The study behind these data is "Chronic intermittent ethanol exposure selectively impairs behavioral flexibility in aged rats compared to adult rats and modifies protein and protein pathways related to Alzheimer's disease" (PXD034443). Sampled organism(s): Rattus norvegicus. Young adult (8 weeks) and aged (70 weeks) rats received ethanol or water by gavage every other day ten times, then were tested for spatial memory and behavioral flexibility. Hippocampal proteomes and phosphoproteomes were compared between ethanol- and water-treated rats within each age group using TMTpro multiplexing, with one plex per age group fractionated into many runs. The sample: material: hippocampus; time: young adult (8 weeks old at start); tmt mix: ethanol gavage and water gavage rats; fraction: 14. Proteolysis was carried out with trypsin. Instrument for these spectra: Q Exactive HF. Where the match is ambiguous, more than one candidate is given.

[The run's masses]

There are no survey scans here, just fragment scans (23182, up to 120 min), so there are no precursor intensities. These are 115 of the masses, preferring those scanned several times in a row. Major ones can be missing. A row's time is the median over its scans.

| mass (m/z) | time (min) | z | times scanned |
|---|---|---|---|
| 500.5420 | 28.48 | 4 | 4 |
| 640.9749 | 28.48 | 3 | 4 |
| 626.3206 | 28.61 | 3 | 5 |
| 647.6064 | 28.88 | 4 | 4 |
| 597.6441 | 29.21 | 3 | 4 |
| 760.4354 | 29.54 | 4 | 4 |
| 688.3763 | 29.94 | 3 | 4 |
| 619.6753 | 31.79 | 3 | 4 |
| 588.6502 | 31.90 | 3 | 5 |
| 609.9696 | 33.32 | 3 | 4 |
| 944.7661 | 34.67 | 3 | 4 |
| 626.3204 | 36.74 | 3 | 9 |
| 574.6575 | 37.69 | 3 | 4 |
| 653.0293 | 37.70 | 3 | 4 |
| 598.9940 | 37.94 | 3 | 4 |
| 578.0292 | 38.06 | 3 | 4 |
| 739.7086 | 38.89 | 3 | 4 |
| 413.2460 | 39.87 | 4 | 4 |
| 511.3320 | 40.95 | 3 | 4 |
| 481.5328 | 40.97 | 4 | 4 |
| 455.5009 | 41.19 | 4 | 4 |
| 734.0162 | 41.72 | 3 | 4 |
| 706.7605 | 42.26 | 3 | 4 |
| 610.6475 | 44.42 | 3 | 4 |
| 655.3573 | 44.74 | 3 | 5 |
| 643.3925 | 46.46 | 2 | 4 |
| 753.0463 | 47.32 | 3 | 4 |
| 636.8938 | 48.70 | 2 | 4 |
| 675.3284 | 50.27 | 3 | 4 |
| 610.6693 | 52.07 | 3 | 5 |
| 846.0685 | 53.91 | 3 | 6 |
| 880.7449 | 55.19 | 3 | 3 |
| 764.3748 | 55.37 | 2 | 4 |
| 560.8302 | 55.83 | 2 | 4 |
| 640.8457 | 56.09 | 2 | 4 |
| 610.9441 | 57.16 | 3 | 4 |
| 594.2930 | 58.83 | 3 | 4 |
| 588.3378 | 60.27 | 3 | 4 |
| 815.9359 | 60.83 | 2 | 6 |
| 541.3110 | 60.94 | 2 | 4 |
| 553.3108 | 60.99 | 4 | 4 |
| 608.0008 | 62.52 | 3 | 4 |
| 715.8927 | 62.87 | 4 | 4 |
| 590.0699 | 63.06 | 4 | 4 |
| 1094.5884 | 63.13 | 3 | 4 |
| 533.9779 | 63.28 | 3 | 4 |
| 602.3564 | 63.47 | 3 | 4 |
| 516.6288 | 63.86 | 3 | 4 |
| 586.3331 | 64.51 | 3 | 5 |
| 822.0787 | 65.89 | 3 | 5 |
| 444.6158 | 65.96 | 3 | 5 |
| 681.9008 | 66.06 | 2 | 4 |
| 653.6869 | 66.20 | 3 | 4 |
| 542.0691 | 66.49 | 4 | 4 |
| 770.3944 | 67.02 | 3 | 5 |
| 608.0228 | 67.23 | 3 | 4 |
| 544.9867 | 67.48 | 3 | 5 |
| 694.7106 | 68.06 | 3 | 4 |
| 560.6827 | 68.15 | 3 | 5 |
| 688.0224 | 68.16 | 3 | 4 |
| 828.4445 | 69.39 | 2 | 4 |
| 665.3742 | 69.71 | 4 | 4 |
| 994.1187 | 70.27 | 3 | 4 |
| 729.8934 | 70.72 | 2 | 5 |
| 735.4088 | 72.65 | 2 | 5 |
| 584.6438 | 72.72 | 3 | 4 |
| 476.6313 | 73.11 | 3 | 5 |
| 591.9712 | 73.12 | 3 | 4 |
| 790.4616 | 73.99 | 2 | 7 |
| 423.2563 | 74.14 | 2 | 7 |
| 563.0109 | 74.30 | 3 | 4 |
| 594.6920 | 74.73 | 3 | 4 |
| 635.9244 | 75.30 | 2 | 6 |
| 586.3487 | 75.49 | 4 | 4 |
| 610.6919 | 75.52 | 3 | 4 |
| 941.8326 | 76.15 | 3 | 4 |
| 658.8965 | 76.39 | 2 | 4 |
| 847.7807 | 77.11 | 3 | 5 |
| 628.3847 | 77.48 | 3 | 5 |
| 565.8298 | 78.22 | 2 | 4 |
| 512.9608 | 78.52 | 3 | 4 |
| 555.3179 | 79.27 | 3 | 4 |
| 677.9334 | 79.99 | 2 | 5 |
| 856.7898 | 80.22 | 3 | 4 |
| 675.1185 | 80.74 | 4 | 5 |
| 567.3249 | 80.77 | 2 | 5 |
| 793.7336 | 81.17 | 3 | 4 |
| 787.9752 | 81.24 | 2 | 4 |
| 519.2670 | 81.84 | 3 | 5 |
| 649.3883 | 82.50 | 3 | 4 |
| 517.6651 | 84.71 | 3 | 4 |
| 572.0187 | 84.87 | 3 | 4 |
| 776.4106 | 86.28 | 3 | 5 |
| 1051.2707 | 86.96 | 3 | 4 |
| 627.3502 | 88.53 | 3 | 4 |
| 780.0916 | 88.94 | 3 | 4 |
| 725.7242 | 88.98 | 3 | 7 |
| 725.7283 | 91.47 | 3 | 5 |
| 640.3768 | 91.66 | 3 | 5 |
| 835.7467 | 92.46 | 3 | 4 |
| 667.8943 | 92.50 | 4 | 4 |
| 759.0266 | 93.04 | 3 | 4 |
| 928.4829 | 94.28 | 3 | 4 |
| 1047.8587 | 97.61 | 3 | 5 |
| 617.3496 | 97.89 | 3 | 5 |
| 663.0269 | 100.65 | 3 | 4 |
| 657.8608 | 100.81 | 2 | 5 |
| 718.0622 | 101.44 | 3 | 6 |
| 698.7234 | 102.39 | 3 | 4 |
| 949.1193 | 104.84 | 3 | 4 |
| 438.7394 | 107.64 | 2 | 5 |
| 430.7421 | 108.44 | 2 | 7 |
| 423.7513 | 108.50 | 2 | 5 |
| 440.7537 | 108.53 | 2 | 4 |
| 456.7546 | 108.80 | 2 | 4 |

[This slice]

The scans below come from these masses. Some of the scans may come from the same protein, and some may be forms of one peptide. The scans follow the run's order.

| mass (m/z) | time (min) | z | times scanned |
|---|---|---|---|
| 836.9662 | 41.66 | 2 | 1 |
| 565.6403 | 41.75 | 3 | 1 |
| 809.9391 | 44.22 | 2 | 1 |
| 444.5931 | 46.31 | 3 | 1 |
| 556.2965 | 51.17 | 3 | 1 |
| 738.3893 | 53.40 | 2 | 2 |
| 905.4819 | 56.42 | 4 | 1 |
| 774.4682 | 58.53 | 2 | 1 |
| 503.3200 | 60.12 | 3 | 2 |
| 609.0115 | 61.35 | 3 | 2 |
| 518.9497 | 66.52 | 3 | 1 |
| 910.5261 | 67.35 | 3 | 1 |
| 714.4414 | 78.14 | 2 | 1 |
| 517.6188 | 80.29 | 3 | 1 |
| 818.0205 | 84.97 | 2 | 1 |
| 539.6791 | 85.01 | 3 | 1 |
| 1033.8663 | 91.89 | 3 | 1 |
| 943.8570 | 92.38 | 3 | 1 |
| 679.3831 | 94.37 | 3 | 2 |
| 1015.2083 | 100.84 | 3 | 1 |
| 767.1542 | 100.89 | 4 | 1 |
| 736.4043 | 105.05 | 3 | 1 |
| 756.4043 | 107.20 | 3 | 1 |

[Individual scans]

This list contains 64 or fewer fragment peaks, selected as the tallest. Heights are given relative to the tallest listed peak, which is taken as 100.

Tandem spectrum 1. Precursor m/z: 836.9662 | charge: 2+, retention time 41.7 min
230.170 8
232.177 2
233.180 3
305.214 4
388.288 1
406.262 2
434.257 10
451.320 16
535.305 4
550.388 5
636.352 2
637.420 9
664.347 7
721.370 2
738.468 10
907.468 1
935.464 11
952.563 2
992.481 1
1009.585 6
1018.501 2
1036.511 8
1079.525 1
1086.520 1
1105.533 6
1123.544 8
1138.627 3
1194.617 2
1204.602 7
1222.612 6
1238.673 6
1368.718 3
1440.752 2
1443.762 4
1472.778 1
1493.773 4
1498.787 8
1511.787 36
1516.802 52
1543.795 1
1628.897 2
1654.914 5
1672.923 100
Identified fragments: 451.32 y1 | 550.39 y2 | 637.42 y3 | 738.47 y4 | 952.56 y6 | 1009.59 y7 | 1138.63 y8 | 434.26 b1 | 535.31 b2 | 664.35 b3 | 721.37 b4 | 935.46 b6 | 1036.51 b7 | 1123.54 b8 | 1222.61 b9 | 1018.50 b7-H2O | 1105.53 b8-H2O | 1204.60 b9-H2O | 406.26 a1 | 636.35 a3 | 907.47 a6 | 1194.62 a9 | 1672.92 precursor | 305.21 cleaved tag
Match: (+304.21)-ETEGDVTSVK(+304.21) - near certain
Source protein: T-complex protein 1 subunit theta (Cct8, D4ACB8)

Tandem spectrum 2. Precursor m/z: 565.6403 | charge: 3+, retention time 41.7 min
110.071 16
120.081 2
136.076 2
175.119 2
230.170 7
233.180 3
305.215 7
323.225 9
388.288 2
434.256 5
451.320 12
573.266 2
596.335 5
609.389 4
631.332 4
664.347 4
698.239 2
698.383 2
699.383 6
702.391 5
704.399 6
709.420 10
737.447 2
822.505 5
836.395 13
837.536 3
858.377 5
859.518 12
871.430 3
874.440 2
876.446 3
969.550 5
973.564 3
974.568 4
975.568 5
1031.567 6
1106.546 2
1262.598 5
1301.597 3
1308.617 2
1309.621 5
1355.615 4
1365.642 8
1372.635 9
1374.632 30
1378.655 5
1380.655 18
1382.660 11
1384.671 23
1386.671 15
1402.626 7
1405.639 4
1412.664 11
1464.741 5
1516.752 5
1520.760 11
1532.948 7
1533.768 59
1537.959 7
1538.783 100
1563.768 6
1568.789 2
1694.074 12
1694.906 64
Identified fragments: 451.32 y1 | 837.54 y5 | 1031.57 y7 | 631.33 y9++ | 434.26 b1 | 664.35 b3 | 858.38 b5 | 1694.91 precursor | 305.22 cleaved tag
Match: (+304.21)-ETEGDVTSVK(+304.21) with a sodium ion in place of a proton (+21.982 Da) (unlocalised) - long shot
Source protein: T-complex protein 1 subunit theta (Cct8, D4ACB8), if the peptide is right

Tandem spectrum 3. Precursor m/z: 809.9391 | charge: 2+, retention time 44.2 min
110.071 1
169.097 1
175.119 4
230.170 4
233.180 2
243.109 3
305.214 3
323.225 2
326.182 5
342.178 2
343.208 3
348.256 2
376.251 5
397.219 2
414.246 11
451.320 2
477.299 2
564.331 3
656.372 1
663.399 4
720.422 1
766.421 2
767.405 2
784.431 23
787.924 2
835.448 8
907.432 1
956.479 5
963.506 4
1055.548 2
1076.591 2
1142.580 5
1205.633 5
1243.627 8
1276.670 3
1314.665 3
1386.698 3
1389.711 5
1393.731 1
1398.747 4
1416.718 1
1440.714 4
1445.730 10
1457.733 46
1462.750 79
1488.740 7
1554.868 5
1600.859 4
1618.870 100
Identified fragments: 175.12 y1 | 343.21 y3 | 414.25 y4 | 656.37 y6 | 784.43 y7 | 956.48 y9 | 1055.55 y10 | 1142.58 y11 | 1243.63 y12 | 376.25 b1 | 477.30 b2 | 564.33 b3 | 663.40 b4 | 720.42 b5 | 835.45 b6 | 963.51 b7 | 1076.59 b8 | 1205.63 b9 | 1276.67 b10 | 326.18 y3-NH3 | 397.22 y4-NH3 | 766.42 y7-H2O | 767.41 y7-NH3 | 348.26 a1 | 1618.87 precursor | 305.21 cleaved tag
Match: (+304.21)-ATSVGDQLEAPAR - near certain
Source protein: Phospholipid-transporting ATPase (Atp8a2, A0A8I5ZQP3)

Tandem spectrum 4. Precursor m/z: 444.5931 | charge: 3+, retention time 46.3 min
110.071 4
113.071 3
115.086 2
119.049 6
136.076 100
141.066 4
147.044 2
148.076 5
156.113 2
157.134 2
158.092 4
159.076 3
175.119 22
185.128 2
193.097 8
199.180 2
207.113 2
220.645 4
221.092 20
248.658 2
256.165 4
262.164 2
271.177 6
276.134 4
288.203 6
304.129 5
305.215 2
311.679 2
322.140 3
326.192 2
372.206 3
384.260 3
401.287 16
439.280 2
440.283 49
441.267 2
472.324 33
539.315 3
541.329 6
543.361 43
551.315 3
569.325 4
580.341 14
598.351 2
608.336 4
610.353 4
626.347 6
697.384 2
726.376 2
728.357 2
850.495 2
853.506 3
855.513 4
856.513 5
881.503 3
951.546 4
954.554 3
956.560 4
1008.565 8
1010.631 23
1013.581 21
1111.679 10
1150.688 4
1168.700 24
Identified fragments: 175.12 y1 | 288.20 y2 | 401.29 y3 | 472.32 y4 | 543.36 y5 | 626.35 b3 | 158.09 y1-NH3 | 271.18 y2-NH3 | 384.26 y3-NH3 | 608.34 b3-H2O | 440.28 a1 | 598.35 a3 | 141.07 int. GT-H2O | 157.13 int. AL-CO | 159.08 int. GT | 185.13 int. AL | 256.17 int. AAL | 304.13 int. GTY-H2O | 322.14 int. GTY | 136.08 imm(Y) | 305.22 cleaved tag
Match: (+304.21)-YGTYAALLR - very likely or (+304.21)-YTGYAALLR - long shot
These differ by one swap of neighbours.
Source protein: PH and SEC7 domain-containing protein 1 (Psd, Q9ESQ7)

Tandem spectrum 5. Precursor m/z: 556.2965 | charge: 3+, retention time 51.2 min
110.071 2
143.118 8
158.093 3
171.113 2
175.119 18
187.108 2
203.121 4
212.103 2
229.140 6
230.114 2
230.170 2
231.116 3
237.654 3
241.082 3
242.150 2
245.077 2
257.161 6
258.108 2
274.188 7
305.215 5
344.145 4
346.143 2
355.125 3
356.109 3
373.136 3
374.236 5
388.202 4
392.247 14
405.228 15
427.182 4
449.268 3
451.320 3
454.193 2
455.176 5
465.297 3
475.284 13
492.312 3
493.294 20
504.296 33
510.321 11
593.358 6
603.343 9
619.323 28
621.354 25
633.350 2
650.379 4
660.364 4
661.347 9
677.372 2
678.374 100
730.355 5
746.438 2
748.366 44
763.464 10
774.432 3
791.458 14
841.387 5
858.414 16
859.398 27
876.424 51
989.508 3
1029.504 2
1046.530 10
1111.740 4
Identified fragments: 175.12 y1 | 274.19 y2 | 405.23 y3 | 504.30 y4 | 619.32 y5 | 748.37 y6 | 876.42 y7 | 989.51 y8 | 1046.53 y9 | 392.25 b1 | 493.29 b2 | 621.35 b3 | 678.37 b4 | 791.46 b5 | 158.09 y1-NH3 | 257.16 y2-NH3 | 388.20 y3-NH3 | 730.36 y6-H2O | 858.41 y7-H2O | 859.40 y7-NH3 | 1029.50 y9-NH3 | 475.28 b2-H2O | 603.34 b3-H2O | 660.36 b4-H2O | 661.35 b4-NH3 | 774.43 b5-NH3 | 465.30 a2 | 593.36 a3 | 650.38 a4 | 763.46 a5 | 143.12 int. GL-CO | 171.11 int. GL | 203.12 int. VM-CO | 212.10 int. TQ-H2O | 230.11 int. TQ | 231.12 int. VM | 242.15 int. LQ | 245.08 int. ED | 258.11 int. QE | 344.15 int. EDV | 346.14 int. DVM | 355.13 int. QED-H2O | 373.14 int. QED | 305.22 cleaved tag
Match: (+304.21)-STQGLQEDVMVR - near certain
Source protein: A-kinase anchoring protein 5 (Akap5, A0ABK0M644)

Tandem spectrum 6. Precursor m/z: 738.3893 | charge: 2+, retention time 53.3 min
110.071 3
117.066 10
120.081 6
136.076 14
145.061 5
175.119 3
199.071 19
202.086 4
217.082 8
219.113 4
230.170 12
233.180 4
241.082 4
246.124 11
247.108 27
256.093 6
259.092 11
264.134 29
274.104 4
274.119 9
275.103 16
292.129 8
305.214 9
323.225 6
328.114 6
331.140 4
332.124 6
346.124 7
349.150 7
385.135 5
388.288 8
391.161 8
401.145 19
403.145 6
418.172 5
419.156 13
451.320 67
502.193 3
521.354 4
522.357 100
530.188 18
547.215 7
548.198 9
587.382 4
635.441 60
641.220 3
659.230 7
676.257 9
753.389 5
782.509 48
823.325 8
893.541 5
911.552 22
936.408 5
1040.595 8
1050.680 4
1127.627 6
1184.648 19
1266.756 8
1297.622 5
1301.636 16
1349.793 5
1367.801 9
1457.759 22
Identified fragments: 451.32 y1 | 522.36 y2 | 635.44 y3 | 782.51 y4 | 911.55 y5 | 1040.60 y6 | 1127.63 y7 | 1184.65 y8 | 292.13 b2 | 349.15 b3 | 893.54 y5-H2O | 274.12 b2-H2O | 275.10 b2-NH3 | 331.14 b3-H2O | 332.12 b3-NH3 | 418.17 b4-H2O | 419.16 b4-NH3 | 547.22 b5-H2O | 548.20 b5-NH3 | 676.26 b6-H2O | 823.33 b7-H2O | 936.41 b8-H2O | 264.13 a2 | 117.07 int. GS-CO | 145.06 int. GS | 199.07 int. SE-H2O | 217.08 int. SE | 241.08 int. EE-H2O | 256.09 int. GSE-H2O | 259.09 int. EE | 274.10 int. GSE | 328.11 int. SEE-H2O | 346.12 int. SEE | 403.15 int. GSEE | 120.08 imm(F) | 136.08 imm(Y) | 305.21 cleaved tag
Match: QYGSEEFLAK(+304.21) - near certain
Source protein: T-complex protein 1 subunit theta (Cct8, D4ACB8)

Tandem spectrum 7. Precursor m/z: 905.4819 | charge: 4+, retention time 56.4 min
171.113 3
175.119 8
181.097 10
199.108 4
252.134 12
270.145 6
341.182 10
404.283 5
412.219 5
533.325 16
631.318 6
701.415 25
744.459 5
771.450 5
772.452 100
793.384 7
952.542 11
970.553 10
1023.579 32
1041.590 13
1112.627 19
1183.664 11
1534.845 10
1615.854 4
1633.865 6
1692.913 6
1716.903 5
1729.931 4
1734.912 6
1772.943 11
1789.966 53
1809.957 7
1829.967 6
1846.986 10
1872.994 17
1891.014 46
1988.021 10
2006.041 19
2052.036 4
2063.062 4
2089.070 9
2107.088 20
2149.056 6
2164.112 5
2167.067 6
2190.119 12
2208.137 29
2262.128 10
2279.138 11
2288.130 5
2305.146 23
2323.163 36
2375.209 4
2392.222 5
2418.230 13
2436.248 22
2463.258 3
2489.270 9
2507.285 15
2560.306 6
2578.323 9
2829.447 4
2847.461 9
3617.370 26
Identified fragments: 175.12 y1 | 1534.85 y13 | 1692.91 y15 | 1789.97 y16 | 1891.01 y17 | 2006.04 y18 | 2107.09 y19 | 2208.14 y20 | 2323.16 y21 | 2436.25 y22 | 2507.29 y23 | 2578.32 y24 | 2847.46 y27 | 404.28 b1 | 533.33 b2 | 701.42 b4 | 772.45 b5 | 970.55 b7 | 1041.59 b8 | 1112.63 b9 | 1183.66 b10 | 1772.94 y16-NH3 | 1872.99 y17-H2O | 1988.02 y18-H2O | 2089.07 y19-H2O | 2190.12 y20-H2O | 2305.15 y21-H2O | 2418.23 y22-H2O | 2489.27 y23-H2O | 2560.31 y24-H2O | 2829.45 y27-H2O | 952.54 b7-H2O | 1023.58 b8-H2O | 2164.11 b20-H2O | 744.46 a5 | 1809.96 precursor++ | 171.11 int. AV | 181.10 int. PT-H2O | 199.11 int. PT | 252.13 int. APT-H2O | 270.15 int. APT | 341.18 int. AAPT | 412.22 int. PTAAA
Match: (+304.21)-VEPAAPTAAALDTTDTPGTPAVTEQVRPRPER - near certain
Source protein: Spectrin, beta, non-erythrocytic 4 (Sptbn4, A0A0G2K677)

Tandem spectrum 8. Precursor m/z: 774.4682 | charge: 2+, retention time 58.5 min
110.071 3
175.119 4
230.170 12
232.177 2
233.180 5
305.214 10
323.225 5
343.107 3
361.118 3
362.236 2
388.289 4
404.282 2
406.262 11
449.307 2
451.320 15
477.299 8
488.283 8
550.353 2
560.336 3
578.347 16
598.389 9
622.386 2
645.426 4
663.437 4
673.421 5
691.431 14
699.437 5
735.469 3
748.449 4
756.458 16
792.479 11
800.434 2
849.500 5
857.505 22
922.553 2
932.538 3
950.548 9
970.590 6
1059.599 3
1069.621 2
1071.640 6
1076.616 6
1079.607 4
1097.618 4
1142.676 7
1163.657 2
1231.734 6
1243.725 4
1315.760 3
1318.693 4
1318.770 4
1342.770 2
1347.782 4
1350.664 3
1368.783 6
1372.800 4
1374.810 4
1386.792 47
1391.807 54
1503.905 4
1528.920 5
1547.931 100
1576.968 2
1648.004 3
Identified fragments: 451.32 y1 | 598.39 y2 | 699.44 y3 | 756.46 y4 | 857.51 y5 | 970.59 y6 | 1071.64 y7 | 1142.68 y8 | 406.26 b1 | 477.30 b2 | 578.35 b3 | 691.43 b4 | 792.48 b5 | 849.50 b6 | 950.55 b7 | 1097.62 b8 | 560.34 b3-H2O | 673.42 b4-H2O | 932.54 b7-H2O | 1079.61 b8-H2O | 449.31 a2 | 550.35 a3 | 663.44 a4 | 922.55 a7 | 1069.62 a8 | 1547.93 precursor | 305.21 cleaved tag
Match: (+304.21)-TATITGTFK(+304.21) - near certain
Source protein: Adhesion G protein-coupled receptor B1 (Adgrb1, C0HL12)

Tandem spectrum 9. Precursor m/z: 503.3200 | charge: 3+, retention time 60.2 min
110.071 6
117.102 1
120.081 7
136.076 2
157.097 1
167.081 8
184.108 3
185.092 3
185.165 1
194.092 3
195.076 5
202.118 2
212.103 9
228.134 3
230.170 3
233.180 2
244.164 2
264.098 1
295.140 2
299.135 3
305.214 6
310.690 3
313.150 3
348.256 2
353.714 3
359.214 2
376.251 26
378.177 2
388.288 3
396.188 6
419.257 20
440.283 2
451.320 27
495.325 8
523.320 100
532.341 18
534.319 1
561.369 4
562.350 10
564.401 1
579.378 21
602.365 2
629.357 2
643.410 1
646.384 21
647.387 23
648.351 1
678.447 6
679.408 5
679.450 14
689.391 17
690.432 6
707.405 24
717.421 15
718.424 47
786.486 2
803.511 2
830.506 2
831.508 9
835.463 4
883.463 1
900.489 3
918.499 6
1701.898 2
Identified fragments: 451.32 y1 | 579.38 y2 | 678.45 y3 | 419.26 b1 | 532.34 b2 | 646.38 b3 | 717.42 b4 | 830.51 b5 | 561.37 y2-H2O | 562.35 y2-NH3 | 629.36 b3-NH3 | 305.21 cleaved tag
Match: (+304.21)-NLNAIVQK(+304.21) - near certain
Source protein: Coronin-1A (Coro1a, Q91ZN1)

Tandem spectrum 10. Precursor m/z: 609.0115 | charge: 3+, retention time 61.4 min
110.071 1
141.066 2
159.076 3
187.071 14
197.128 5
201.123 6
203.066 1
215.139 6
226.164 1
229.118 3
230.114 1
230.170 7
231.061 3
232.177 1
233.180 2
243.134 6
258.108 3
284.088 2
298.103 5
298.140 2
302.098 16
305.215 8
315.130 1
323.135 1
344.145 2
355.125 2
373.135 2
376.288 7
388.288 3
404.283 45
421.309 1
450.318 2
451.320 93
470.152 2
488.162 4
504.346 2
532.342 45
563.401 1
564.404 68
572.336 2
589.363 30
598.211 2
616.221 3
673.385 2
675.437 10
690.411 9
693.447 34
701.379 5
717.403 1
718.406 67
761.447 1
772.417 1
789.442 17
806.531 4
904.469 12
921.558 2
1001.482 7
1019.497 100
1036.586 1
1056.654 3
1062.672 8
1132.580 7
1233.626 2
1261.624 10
Identified fragments: 451.32 y1 | 226.16 y1++ | 564.40 y2 | 693.45 y3 | 806.53 y4 | 921.56 y5 | 1036.59 y6 | 404.28 b1 | 532.34 b2 | 589.36 b3 | 718.41 b4 | 789.44 b5 | 904.47 b6 | 1019.50 b7 | 1132.58 b8 | 1261.62 b9 | 675.44 y3-H2O | 572.34 b3-NH3 | 701.38 b4-NH3 | 772.42 b5-NH3 | 1001.48 b7-H2O | 376.29 a1 | 504.35 a2 | 690.41 a4 | 761.45 a5 | 1233.63 a9 | 159.08 int. GE-CO | 187.07 int. GE | 201.12 int. DL-CO | 203.07 int. DD-CO | 215.14 int. LE-CO | 229.12 int. DL | 231.06 int. DD | 243.13 int. LE | 258.11 int. GEA | 302.10 int. ADD | 315.13 int. QGE | 344.15 int. DDL | 373.14 int. GEAD | 305.22 cleaved tag
Match: (+304.21)-VQGEADDLEIK(+304.21) - near certain
Source protein: A-kinase anchoring protein 5 (Akap5, A0ABK0M644)

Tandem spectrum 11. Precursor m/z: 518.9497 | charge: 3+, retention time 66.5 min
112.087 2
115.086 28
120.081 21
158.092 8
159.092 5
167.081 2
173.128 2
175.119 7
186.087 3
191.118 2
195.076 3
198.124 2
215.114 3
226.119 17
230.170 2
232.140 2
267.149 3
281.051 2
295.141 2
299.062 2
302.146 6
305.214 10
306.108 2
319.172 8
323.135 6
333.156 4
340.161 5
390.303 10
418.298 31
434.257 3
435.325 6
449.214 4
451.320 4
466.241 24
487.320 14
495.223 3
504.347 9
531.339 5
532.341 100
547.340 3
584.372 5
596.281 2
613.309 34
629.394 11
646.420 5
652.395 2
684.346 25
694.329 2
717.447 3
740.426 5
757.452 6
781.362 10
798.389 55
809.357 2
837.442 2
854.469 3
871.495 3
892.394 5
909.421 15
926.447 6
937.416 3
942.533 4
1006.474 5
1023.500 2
Identified fragments: 175.12 y1 | 232.14 y2 | 319.17 y3 | 466.24 y4 | 613.31 y5 | 684.35 y6 | 798.39 y7 | 926.45 y8 | 1023.50 y9 | 418.30 b1 | 532.34 b2 | 629.39 b3 | 757.45 b4 | 871.50 b5 | 942.53 b6 | 158.09 y1-NH3 | 215.11 y2-NH3 | 302.15 y3-NH3 | 449.21 y4-NH3 | 596.28 y5-NH3 | 781.36 y7-NH3 | 909.42 y8-NH3 | 1006.47 y9-NH3 | 740.43 b4-NH3 | 854.47 b5-NH3 | 390.30 a1 | 504.35 a2 | 186.09 int. NA | 198.12 int. PQ-CO | 226.12 int. PQ | 267.15 int. FF-CO | 295.14 int. FF | 333.16 int. NAF | 340.16 int. NPQ | 112.09 imm(R-NH3) | 120.08 imm(F) | 305.21 cleaved tag
Match: (+304.21)-LNPQNAFFSGR - near certain
Source protein: Peroxisomal multifunctional enzyme type 2 (Hsd17b4, P97852)

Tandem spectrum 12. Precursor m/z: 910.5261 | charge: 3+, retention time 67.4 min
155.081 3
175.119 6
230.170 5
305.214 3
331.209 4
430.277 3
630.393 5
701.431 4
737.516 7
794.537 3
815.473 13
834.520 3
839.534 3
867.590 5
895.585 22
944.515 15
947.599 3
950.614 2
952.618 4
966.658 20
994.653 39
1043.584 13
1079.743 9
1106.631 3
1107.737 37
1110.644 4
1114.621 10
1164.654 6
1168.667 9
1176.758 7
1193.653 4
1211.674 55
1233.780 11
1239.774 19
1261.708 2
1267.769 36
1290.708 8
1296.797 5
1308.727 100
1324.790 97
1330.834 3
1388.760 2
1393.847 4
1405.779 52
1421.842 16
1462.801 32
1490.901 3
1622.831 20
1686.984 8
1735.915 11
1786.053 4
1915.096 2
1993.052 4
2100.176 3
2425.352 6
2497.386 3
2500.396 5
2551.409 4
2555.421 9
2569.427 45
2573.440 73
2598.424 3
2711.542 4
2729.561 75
Identified fragments: 175.12 y1 | 331.21 y3 | 430.28 y4 | 630.39 y6 | 701.43 y7 | 815.47 y8 | 944.52 y9 | 1043.58 y10 | 1114.62 y11 | 1211.67 y12 | 1308.73 y13 | 1405.78 y14 | 1462.80 y15 | 1622.83 y16 | 1735.92 y17 | 1993.05 y20 | 737.52 b1 | 794.54 b2 | 895.59 b3 | 994.65 b4 | 1107.74 b5 | 1267.77 b6 | 1324.79 b7 | 1421.84 b8 | 1686.98 b11 | 1786.05 b12 | 1915.10 b13 | 2100.18 b15 | 1193.65 y12-H2O | 1290.71 y13-H2O | 1388.76 y14-NH3 | 867.59 a3 | 966.66 a4 | 1079.74 a5 | 1239.77 a6 | 1296.80 a7 | 1393.85 a8 | 2729.56 precursor | 155.08 int. GP | 305.21 cleaved tag
Match: (+304.21)-K(+304.21)GTVLC(+57.02)GPPPAVENASLVGVR - near certain
Source protein: Neurocan core protein (Ncan, P55067)

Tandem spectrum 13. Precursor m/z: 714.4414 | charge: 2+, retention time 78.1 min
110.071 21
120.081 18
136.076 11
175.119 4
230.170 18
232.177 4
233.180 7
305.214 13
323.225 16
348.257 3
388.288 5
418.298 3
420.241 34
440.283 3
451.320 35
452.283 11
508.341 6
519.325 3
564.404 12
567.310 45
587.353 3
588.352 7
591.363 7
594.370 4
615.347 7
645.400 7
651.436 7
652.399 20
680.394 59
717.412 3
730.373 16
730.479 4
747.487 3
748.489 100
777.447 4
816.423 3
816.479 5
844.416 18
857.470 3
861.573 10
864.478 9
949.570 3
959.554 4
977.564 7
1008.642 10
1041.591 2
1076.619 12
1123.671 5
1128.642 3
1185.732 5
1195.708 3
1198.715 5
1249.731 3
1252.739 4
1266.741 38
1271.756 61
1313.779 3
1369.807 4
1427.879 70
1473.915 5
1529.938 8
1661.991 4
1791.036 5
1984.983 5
Identified fragments: 451.32 y1 | 564.40 y2 | 651.44 y3 | 748.49 y4 | 861.57 y5 | 1008.64 y6 | 420.24 b1 | 567.31 b2 | 680.39 b3 | 777.45 b4 | 864.48 b5 | 977.56 b6 | 730.48 y4-H2O | 959.55 b6-H2O | 652.40 a3 | 949.57 a6 | 1427.88 precursor | 120.08 imm(F) | 305.21 cleaved tag
Match: (+304.21)-DFLPSLK(+304.21) - near certain
Source protein: Solute carrier organic anion transporter family member 1C1 (Slco1c1, Q9EPZ7)

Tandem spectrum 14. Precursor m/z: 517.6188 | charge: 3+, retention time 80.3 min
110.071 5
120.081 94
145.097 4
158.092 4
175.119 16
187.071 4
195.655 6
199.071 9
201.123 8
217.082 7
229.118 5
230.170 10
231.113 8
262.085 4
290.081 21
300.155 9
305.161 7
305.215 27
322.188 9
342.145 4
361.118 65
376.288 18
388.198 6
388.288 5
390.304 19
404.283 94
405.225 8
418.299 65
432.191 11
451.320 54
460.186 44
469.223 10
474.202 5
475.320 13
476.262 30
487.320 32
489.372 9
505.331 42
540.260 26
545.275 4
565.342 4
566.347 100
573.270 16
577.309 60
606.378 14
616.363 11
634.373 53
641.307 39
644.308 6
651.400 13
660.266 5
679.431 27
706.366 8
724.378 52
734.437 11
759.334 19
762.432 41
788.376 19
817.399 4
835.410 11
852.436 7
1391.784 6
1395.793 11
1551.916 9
Identified fragments: 451.32 y1 | 566.35 y2 | 679.43 y3 | 290.08 b2 | 361.12 b3 | 460.19 b4 | 573.27 b5 | 644.31 b6 | 759.33 b7 | 262.09 a2 | 432.19 a4 | 545.28 a5 | 300.16 int. EAV | 305.22 cleaved tag
Match: C(+57.02)EAVIADILDK(+304.21) - near certain
Source protein: Peroxisomal multifunctional enzyme type 2 (Hsd17b4, P97852)

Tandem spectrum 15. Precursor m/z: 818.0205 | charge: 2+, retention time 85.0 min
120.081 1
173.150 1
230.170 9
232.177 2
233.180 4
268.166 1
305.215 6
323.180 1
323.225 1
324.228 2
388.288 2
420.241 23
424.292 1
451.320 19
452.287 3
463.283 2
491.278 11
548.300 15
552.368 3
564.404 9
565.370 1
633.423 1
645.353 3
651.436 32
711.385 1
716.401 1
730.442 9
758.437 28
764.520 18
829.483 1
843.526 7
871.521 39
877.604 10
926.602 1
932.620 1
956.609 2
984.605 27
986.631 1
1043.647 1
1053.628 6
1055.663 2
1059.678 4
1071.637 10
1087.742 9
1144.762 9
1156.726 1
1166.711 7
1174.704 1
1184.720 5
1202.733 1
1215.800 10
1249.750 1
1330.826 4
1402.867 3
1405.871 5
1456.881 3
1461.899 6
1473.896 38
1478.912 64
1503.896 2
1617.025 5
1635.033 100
Identified fragments: 451.32 y1 | 564.40 y2 | 651.44 y3 | 764.52 y4 | 877.60 y5 | 1087.74 y7 | 1144.76 y8 | 1215.80 y9 | 420.24 b1 | 491.28 b2 | 548.30 b3 | 645.35 b4 | 758.44 b5 | 871.52 b6 | 984.61 b7 | 1071.64 b8 | 1184.72 b9 | 633.42 y3-H2O | 1053.63 b8-H2O | 1166.71 b9-H2O | 463.28 a2 | 730.44 a5 | 843.53 a6 | 956.61 a7 | 1043.65 a8 | 1156.73 a9 | 1635.03 precursor | 268.17 int. GPL | 324.23 int. PLL | 305.22 cleaved tag
Match: (+304.21)-DAGPLLISLK(+304.21) - near certain
Source protein: Coronin-1A (Coro1a, Q91ZN1)

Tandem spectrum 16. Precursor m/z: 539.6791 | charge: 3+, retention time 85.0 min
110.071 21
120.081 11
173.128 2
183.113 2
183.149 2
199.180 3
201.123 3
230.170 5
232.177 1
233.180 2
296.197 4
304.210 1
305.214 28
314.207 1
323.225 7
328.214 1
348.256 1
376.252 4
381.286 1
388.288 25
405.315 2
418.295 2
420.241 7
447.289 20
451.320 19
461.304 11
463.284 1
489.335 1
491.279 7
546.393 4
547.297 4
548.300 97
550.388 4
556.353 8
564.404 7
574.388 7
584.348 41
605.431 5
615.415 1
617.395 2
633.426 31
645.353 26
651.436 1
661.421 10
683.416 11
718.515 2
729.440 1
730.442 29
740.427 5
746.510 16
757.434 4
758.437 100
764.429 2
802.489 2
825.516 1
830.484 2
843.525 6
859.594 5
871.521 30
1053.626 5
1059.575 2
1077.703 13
Against scan 15, the neutral mass is about 18.01 Da lighter. Recurring here: that scan's b1, b2, b3, b4, b5, b6, y1 and y2. Shifted by that mass: that scan's b8 to 1053.63, y3 to 633.43, y4 to 746.51, y5 to 859.59.
Identified fragments: 451.32 y1 | 564.40 y2 | 633.43 y3 | 746.51 y4 | 859.59 y5 | 420.24 b1 | 491.28 b2 | 548.30 b3 | 645.35 b4 | 758.44 b5 | 871.52 b6 | 1053.63 b8 | 546.39 y2-H2O | 615.42 y3-H2O | 740.43 b5-H2O | 463.28 a2 | 730.44 a5 | 843.53 a6 | 183.11 int. IS(-18.01) | 296.20 int. LIS(-18.01) | 305.21 cleaved tag
Match: (+304.21)-DAGPLLIS(-18.01)LK(+304.21) - very likely
Source protein: Coronin-1A (Coro1a, Q91ZN1)

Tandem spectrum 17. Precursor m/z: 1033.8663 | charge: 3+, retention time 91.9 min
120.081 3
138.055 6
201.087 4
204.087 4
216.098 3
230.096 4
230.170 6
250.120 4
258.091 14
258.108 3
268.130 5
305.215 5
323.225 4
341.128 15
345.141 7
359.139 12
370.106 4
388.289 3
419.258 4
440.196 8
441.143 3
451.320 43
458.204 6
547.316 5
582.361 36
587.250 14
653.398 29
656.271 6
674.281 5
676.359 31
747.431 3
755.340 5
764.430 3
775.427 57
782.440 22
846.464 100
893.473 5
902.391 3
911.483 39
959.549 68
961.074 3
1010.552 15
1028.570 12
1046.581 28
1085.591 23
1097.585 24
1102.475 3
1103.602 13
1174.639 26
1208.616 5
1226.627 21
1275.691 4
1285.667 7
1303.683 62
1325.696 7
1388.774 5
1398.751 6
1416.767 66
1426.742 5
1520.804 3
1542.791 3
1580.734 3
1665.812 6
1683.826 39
Identified fragments: 451.32 y1 | 582.36 y2 | 653.40 y3 | 782.44 y4 | 911.48 y5 | 1010.55 y6 | 1097.59 y7 | 1226.63 y8 | 1325.70 y9 | 1426.74 y10 | 1683.83 y12 | 419.26 b1 | 547.32 b2 | 676.36 b3 | 775.43 b4 | 846.46 b5 | 959.55 b6 | 1046.58 b7 | 1103.60 b8 | 1174.64 b9 | 1303.68 b10 | 1416.77 b11 | 764.43 y4-H2O | 893.47 y5-H2O | 1208.62 y8-H2O | 1665.81 y12-H2O | 1028.57 b7-H2O | 1085.59 b8-H2O | 1285.67 b10-H2O | 1398.75 b11-H2O | 747.43 a4 | 1275.69 a10 | 1388.77 a11 | 201.09 int. AE | 216.10 int. SGA | 230.10 int. PC(+57.02)-CO | 258.09 int. PC(+57.02) | 258.11 int. QE | 341.13 int. PC(+57.02)T-H2O | 345.14 int. SGAE | 359.14 int. PC(+57.02)T | 458.20 int. PC(+57.02)TV | 587.25 int. PC(+57.02)TVE | 674.28 int. PC(+57.02)TVES | 305.22 cleaved tag
Match: (+304.21)-NQEVALSGAELPC(+57.02)TVESVEEAMK(+304.21) - near certain
Source protein: Spectrin, beta, non-erythrocytic 4 (Sptbn4, A0A0G2K677)

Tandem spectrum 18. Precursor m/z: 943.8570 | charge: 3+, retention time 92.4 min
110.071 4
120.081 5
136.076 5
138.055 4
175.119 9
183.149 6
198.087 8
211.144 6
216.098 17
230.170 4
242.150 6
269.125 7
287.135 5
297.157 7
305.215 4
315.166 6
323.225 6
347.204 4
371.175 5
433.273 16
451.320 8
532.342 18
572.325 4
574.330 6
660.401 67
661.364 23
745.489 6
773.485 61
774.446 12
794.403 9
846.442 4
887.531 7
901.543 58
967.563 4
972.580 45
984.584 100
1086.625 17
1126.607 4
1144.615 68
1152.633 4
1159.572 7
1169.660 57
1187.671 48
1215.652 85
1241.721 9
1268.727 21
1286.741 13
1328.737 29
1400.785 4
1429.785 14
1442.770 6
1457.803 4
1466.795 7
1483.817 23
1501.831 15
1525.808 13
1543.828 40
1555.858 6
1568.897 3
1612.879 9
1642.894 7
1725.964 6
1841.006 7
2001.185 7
Identified fragments: 175.12 y1 | 347.20 y3 | 574.33 y5 | 661.36 y6 | 774.45 y7 | 887.53 y8 | 984.58 y9 | 1144.62 y10 | 1215.65 y11 | 1328.74 y12 | 1429.79 y13 | 1543.83 y14 | 1642.89 y15 | 433.27 b1 | 532.34 b2 | 660.40 b3 | 773.49 b4 | 901.54 b5 | 972.58 b6 | 1086.63 b7 | 1187.67 b8 | 1286.74 b9 | 1400.79 b10 | 1501.83 b11 | 967.56 y9-NH3 | 1126.61 y10-H2O | 1525.81 y14-H2O | 1169.66 b8-H2O | 1268.73 b9-H2O | 1483.82 b11-H2O | 745.49 a4 | 183.15 int. PL-CO | 198.09 int. NT-H2O | 211.14 int. PL | 216.10 int. NT | 242.15 int. QI | 269.13 int. ANT-H2O | 287.14 int. ANT | 297.16 int. NTV-H2O | 315.17 int. NTV | 371.18 int. C(+57.02)PL | 305.22 cleaved tag
Match: (+304.21)-QVQIQANTVNTLAC(+57.02)PLLSNLATR - near certain
Source protein: Semaphorin 4B (Sema4b, A0A8I6AWC2)

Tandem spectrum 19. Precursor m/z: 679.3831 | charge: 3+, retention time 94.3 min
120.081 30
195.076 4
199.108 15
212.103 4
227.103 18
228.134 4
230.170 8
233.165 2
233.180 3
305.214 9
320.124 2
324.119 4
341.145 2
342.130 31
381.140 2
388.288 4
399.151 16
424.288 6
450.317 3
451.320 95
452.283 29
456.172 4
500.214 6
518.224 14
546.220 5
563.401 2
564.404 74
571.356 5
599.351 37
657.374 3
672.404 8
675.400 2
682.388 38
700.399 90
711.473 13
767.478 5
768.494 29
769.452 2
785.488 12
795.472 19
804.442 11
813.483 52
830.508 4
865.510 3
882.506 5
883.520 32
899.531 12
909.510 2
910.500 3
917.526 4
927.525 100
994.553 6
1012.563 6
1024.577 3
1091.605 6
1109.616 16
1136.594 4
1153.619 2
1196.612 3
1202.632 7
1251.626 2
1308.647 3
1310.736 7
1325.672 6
Identified fragments: 451.32 y1 | 564.40 y2 | 711.47 y3 | 768.49 y4 | 883.52 y5 | 1012.56 y6 | 1109.62 y7 | 452.28 b1 | 599.35 b2 | 700.40 b3 | 813.48 b4 | 927.53 b5 | 1024.58 b6 | 1153.62 b7 | 1325.67 b9 | 865.51 y5-H2O | 994.55 y6-H2O | 1091.61 y7-H2O | 682.39 b3-H2O | 795.47 b4-H2O | 909.51 b5-H2O | 910.50 b5-NH3 | 1136.59 b7-NH3 | 1251.63 b8-NH3 | 1308.65 b9-NH3 | 424.29 a1 | 571.36 a2 | 672.40 a3 | 785.49 a4 | 899.53 a5 | 199.11 int. PE-CO | 212.10 int. NP | 227.10 int. PE | 228.13 int. IN | 320.12 int. DGF | 324.12 int. PED-H2O | 341.15 int. NPE | 342.13 int. PED | 399.15 int. PEDG | 456.17 int. NPED | 546.22 int. PEDGF | 120.08 imm(F) | 305.21 cleaved tag
Match: (+304.21)-FFTINPEDGFIK(+304.21) - near certain
Source protein: Cadherin 11 (Cdh11, F1MAH6)

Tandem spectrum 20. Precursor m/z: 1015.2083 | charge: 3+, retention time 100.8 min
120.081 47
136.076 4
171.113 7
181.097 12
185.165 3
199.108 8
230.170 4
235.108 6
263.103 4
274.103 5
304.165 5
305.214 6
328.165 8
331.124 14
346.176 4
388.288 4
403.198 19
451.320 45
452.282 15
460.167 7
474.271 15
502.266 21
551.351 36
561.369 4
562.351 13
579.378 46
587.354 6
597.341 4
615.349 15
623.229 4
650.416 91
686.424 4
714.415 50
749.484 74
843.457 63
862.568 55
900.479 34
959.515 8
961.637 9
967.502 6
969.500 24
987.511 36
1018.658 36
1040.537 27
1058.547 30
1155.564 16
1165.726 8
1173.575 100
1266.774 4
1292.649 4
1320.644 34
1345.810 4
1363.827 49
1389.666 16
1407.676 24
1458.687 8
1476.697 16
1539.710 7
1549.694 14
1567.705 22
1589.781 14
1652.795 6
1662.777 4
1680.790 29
Identified fragments: 451.32 y1 | 579.38 y2 | 650.42 y3 | 749.48 y4 | 862.57 y5 | 961.64 y6 | 1018.66 y7 | 1165.73 y8 | 1266.77 y9 | 1363.83 y10 | 452.28 b1 | 551.35 b2 | 714.42 b3 | 843.46 b4 | 900.48 b5 | 987.51 b6 | 1058.55 b7 | 1173.58 b8 | 1320.64 b9 | 1407.68 b10 | 1567.71 b11 | 1680.79 b12 | 561.37 y2-H2O | 562.35 y2-NH3 | 1345.81 y10-H2O | 969.50 b6-H2O | 1040.54 b7-H2O | 1155.56 b8-H2O | 1389.67 b10-H2O | 1549.69 b11-H2O | 1662.78 b12-H2O | 686.42 a3 | 959.52 a6 | 1292.65 a9 | 1539.71 a11 | 1652.80 a12 | 171.11 int. VA | 181.10 int. PT-H2O | 199.11 int. PT | 235.11 int. FS | 263.10 int. DF | 274.10 int. EGS | 304.17 int. FGV | 328.17 int. PTF-H2O | 331.12 int. GSAD | 346.18 int. PTF | 403.20 int. PTFG | 502.27 int. PTFGV | 615.35 int. PTFGVI | 120.08 imm(F) | 136.08 imm(Y) | 305.21 cleaved tag
Match: (+304.21)-FVYEGSADFSC(+57.02)LPTFGVIVAQK(+304.21) - near certain
Source protein: Peroxisomal multifunctional enzyme type 2 (Hsd17b4, P97852)

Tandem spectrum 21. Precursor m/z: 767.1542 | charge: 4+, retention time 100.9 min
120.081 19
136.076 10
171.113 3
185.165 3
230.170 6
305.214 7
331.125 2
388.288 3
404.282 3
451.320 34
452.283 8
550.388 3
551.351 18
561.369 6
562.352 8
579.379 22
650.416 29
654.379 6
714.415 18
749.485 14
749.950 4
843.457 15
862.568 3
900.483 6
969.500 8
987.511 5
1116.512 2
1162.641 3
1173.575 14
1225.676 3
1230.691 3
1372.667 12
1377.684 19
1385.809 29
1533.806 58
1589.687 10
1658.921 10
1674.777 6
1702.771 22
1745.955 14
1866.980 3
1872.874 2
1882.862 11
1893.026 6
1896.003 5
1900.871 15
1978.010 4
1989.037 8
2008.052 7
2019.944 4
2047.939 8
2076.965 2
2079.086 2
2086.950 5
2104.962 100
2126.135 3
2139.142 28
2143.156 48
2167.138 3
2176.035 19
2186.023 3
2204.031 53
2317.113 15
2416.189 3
Identified fragments: none
Match: no confident match

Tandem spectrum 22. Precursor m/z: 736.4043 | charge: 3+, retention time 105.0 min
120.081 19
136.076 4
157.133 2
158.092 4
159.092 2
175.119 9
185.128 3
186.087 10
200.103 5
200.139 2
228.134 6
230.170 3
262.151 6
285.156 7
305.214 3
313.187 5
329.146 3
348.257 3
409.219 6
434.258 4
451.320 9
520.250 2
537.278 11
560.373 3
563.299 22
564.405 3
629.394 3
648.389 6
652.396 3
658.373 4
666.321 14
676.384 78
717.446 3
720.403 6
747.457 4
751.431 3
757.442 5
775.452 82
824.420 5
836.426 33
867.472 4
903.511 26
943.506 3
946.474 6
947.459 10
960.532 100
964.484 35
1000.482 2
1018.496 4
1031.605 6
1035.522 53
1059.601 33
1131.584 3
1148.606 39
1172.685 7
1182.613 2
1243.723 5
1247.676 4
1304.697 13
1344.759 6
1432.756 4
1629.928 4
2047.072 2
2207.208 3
Identified fragments: 175.12 y1 | 262.15 y2 | 409.22 y3 | 537.28 y4 | 666.32 y5 | 836.43 y7 | 964.48 y8 | 1035.52 y9 | 1148.61 y10 | 1247.68 y11 | 1304.70 y12 | 1432.76 y13 | 434.26 b1 | 563.30 b2 | 676.38 b3 | 775.45 b4 | 903.51 b5 | 960.53 b6 | 1059.60 b7 | 1172.69 b8 | 1243.72 b9 | 158.09 y1-NH3 | 520.25 y4-NH3 | 946.47 y8-H2O | 947.46 y8-NH3 | 1018.50 y9-NH3 | 1131.58 y10-NH3 | 658.37 b3-H2O | 757.44 b4-H2O | 943.51 b6-NH3 | 648.39 a3 | 747.46 a4 | 1031.61 a7 | 2207.21 precursor | 157.13 int. LA-CO | 185.13 int. LA | 186.09 int. QG | 200.10 int. AQ | 200.14 int. VQ-CO | 228.13 int. VQ | 285.16 int. VQG | 313.19 int. LAQ | 329.15 int. AEQ | 120.08 imm(F) | 305.21 cleaved tag
Match: (+304.21)-EELVQGVLAQVAEQFSR - near certain
Source protein: High affinity cGMP-specific 3',5'-cyclic phosphodiesterase 9A (Pde9a, Q8QZV1)

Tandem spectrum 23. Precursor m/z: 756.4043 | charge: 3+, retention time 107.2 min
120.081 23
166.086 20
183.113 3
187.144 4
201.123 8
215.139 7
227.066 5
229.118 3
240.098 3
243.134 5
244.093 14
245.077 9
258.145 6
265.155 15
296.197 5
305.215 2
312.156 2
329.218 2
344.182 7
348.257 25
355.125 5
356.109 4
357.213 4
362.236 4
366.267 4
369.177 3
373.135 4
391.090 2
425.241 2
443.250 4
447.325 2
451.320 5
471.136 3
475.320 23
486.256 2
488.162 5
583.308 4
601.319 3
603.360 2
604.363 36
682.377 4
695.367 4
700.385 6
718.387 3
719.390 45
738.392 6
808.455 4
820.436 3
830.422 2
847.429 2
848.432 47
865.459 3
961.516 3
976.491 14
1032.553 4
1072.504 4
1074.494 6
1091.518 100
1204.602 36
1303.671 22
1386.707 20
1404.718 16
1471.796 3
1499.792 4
Identified fragments: 166.09 y1 | 265.16 y2 | 362.24 b1 | 475.32 b2 | 604.36 b3 | 719.39 b4 | 848.43 b5 | 976.49 b6 | 1091.52 b7 | 1204.60 b8 | 1303.67 b9 | 1404.72 b10 | 830.42 b5-H2O | 1074.49 b7-NH3 | 1386.71 b10-H2O | 1499.79 b11-H2O | 447.33 a2 | 820.44 a5 | 183.11 int. VT-H2O | 187.14 int. TL-CO | 201.12 int. VT | 215.14 int. TL | 227.07 int. ED-H2O | 229.12 int. DL | 243.13 int. IE | 244.09 int. QD | 245.08 int. ED | 258.15 int. VTG | 344.18 int. TLE | 355.13 int. DEQ-H2O | 357.21 int. VTGV | 373.14 int. DEQ | 443.25 int. VTLE | 488.16 int. DEQD | 120.08 imm(F) | 305.22 cleaved tag
Match: (+304.21)-GIEDEQDLVTLEVTGVVF - near certain
Source protein: Neurocan core protein (Ncan, P55067)

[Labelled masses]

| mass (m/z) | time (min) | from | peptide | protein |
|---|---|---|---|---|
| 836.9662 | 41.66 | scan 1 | (+304.21)-ETEGDVTSVK(+304.21) | Cct8 |
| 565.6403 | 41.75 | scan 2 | (+304.21)-ETEGDVTSVK(+304.21) and a sodium ion in place of a proton (+21.982 Da), position not fixed by the fragments (only a guess) | Cct8, if the peptide is right |
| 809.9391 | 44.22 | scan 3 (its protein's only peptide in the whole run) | (+304.21)-ATSVGDQLEAPAR | Atp8a2 (rests on one peptide) |
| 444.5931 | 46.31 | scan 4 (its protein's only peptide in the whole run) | (+304.21)-YGTYAALLR | Psd (rests on one peptide) |
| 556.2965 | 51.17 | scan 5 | (+304.21)-STQGLQEDVMVR | Akap5 |
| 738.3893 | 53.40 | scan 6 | QYGSEEFLAK(+304.21) | Cct8 |
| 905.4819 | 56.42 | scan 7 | (+304.21)-VEPAAPTAAALDTTDTPGTPAVTEQVRPRPER | Sptbn4 |
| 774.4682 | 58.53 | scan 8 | (+304.21)-TATITGTFK(+304.21) | Adgrb1 |
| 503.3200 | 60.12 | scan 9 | (+304.21)-NLNAIVQK(+304.21) | Coro1a |
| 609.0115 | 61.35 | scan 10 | (+304.21)-VQGEADDLEIK(+304.21) | Akap5 |
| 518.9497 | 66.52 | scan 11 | (+304.21)-LNPQNAFFSGR | Hsd17b4 |
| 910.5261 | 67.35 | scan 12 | (+304.21)-K(+304.21)GTVLC(+57.02)GPPPAVENASLVGVR | Ncan |
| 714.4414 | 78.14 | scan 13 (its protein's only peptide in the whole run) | (+304.21)-DFLPSLK(+304.21) | Slco1c1 (rests on one peptide) |
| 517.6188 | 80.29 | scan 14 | C(+57.02)EAVIADILDK(+304.21) | Hsd17b4 |
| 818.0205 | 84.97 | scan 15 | (+304.21)-DAGPLLISLK(+304.21) | Coro1a |
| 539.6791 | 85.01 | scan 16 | (+304.21)-DAGPLLIS(-18.01)LK(+304.21) | Coro1a |
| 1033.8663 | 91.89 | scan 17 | (+304.21)-NQEVALSGAELPC(+57.02)TVESVEEAMK(+304.21) | Sptbn4 |
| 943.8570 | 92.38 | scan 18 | (+304.21)-QVQIQANTVNTLAC(+57.02)PLLSNLATR | Sema4b |
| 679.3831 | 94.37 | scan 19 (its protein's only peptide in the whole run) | (+304.21)-FFTINPEDGFIK(+304.21) | Cdh11 (rests on one peptide) |
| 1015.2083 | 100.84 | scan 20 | (+304.21)-FVYEGSADFSC(+57.02)LPTFGVIVAQK(+304.21) | Hsd17b4 |
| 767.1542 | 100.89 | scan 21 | not assigned | - |
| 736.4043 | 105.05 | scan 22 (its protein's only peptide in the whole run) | (+304.21)-EELVQGVLAQVAEQFSR | Pde9a (rests on one peptide) |
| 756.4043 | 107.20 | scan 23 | (+304.21)-GIEDEQDLVTLEVTGVVF | Ncan |

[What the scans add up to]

- Scans 1 and 6: 2 peptides of T-complex protein 1 subunit theta (Cct8, D4ACB8). These scans cover residues 172-181 and 226-235 of its 548 residues. Scan 2 may belong here too.
- Scans 5 and 10: 2 peptides of A-kinase anchoring protein 5 (Akap5, A0ABK0M644). These scans cover residues 154-164 and 178-189 of its 721 residues.
- Scans 7 and 17: 2 peptides of Spectrin, beta, non-erythrocytic 4 (Sptbn4, A0A0G2K677). These scans cover residues 1261-1283 and 2246-2277 of its 2609 residues.
- Scans 9, 15 and 16: 2 peptides of Coronin-1A (Coro1a, Q91ZN1). These scans cover residues 384-393 and 439-446 of its 461 residues.
- Scans 11, 14 and 20: 3 peptides of Peroxisomal multifunctional enzyme type 2 (Hsd17b4, P97852). These scans cover residues 362-383, 424-434 and 702-712 of its 735 residues.
- Scans 12 and 23: 2 peptides of Neurocan core protein (Ncan, P55067). These scans cover residues 144-161 and 1151-1171 of its 1257 residues.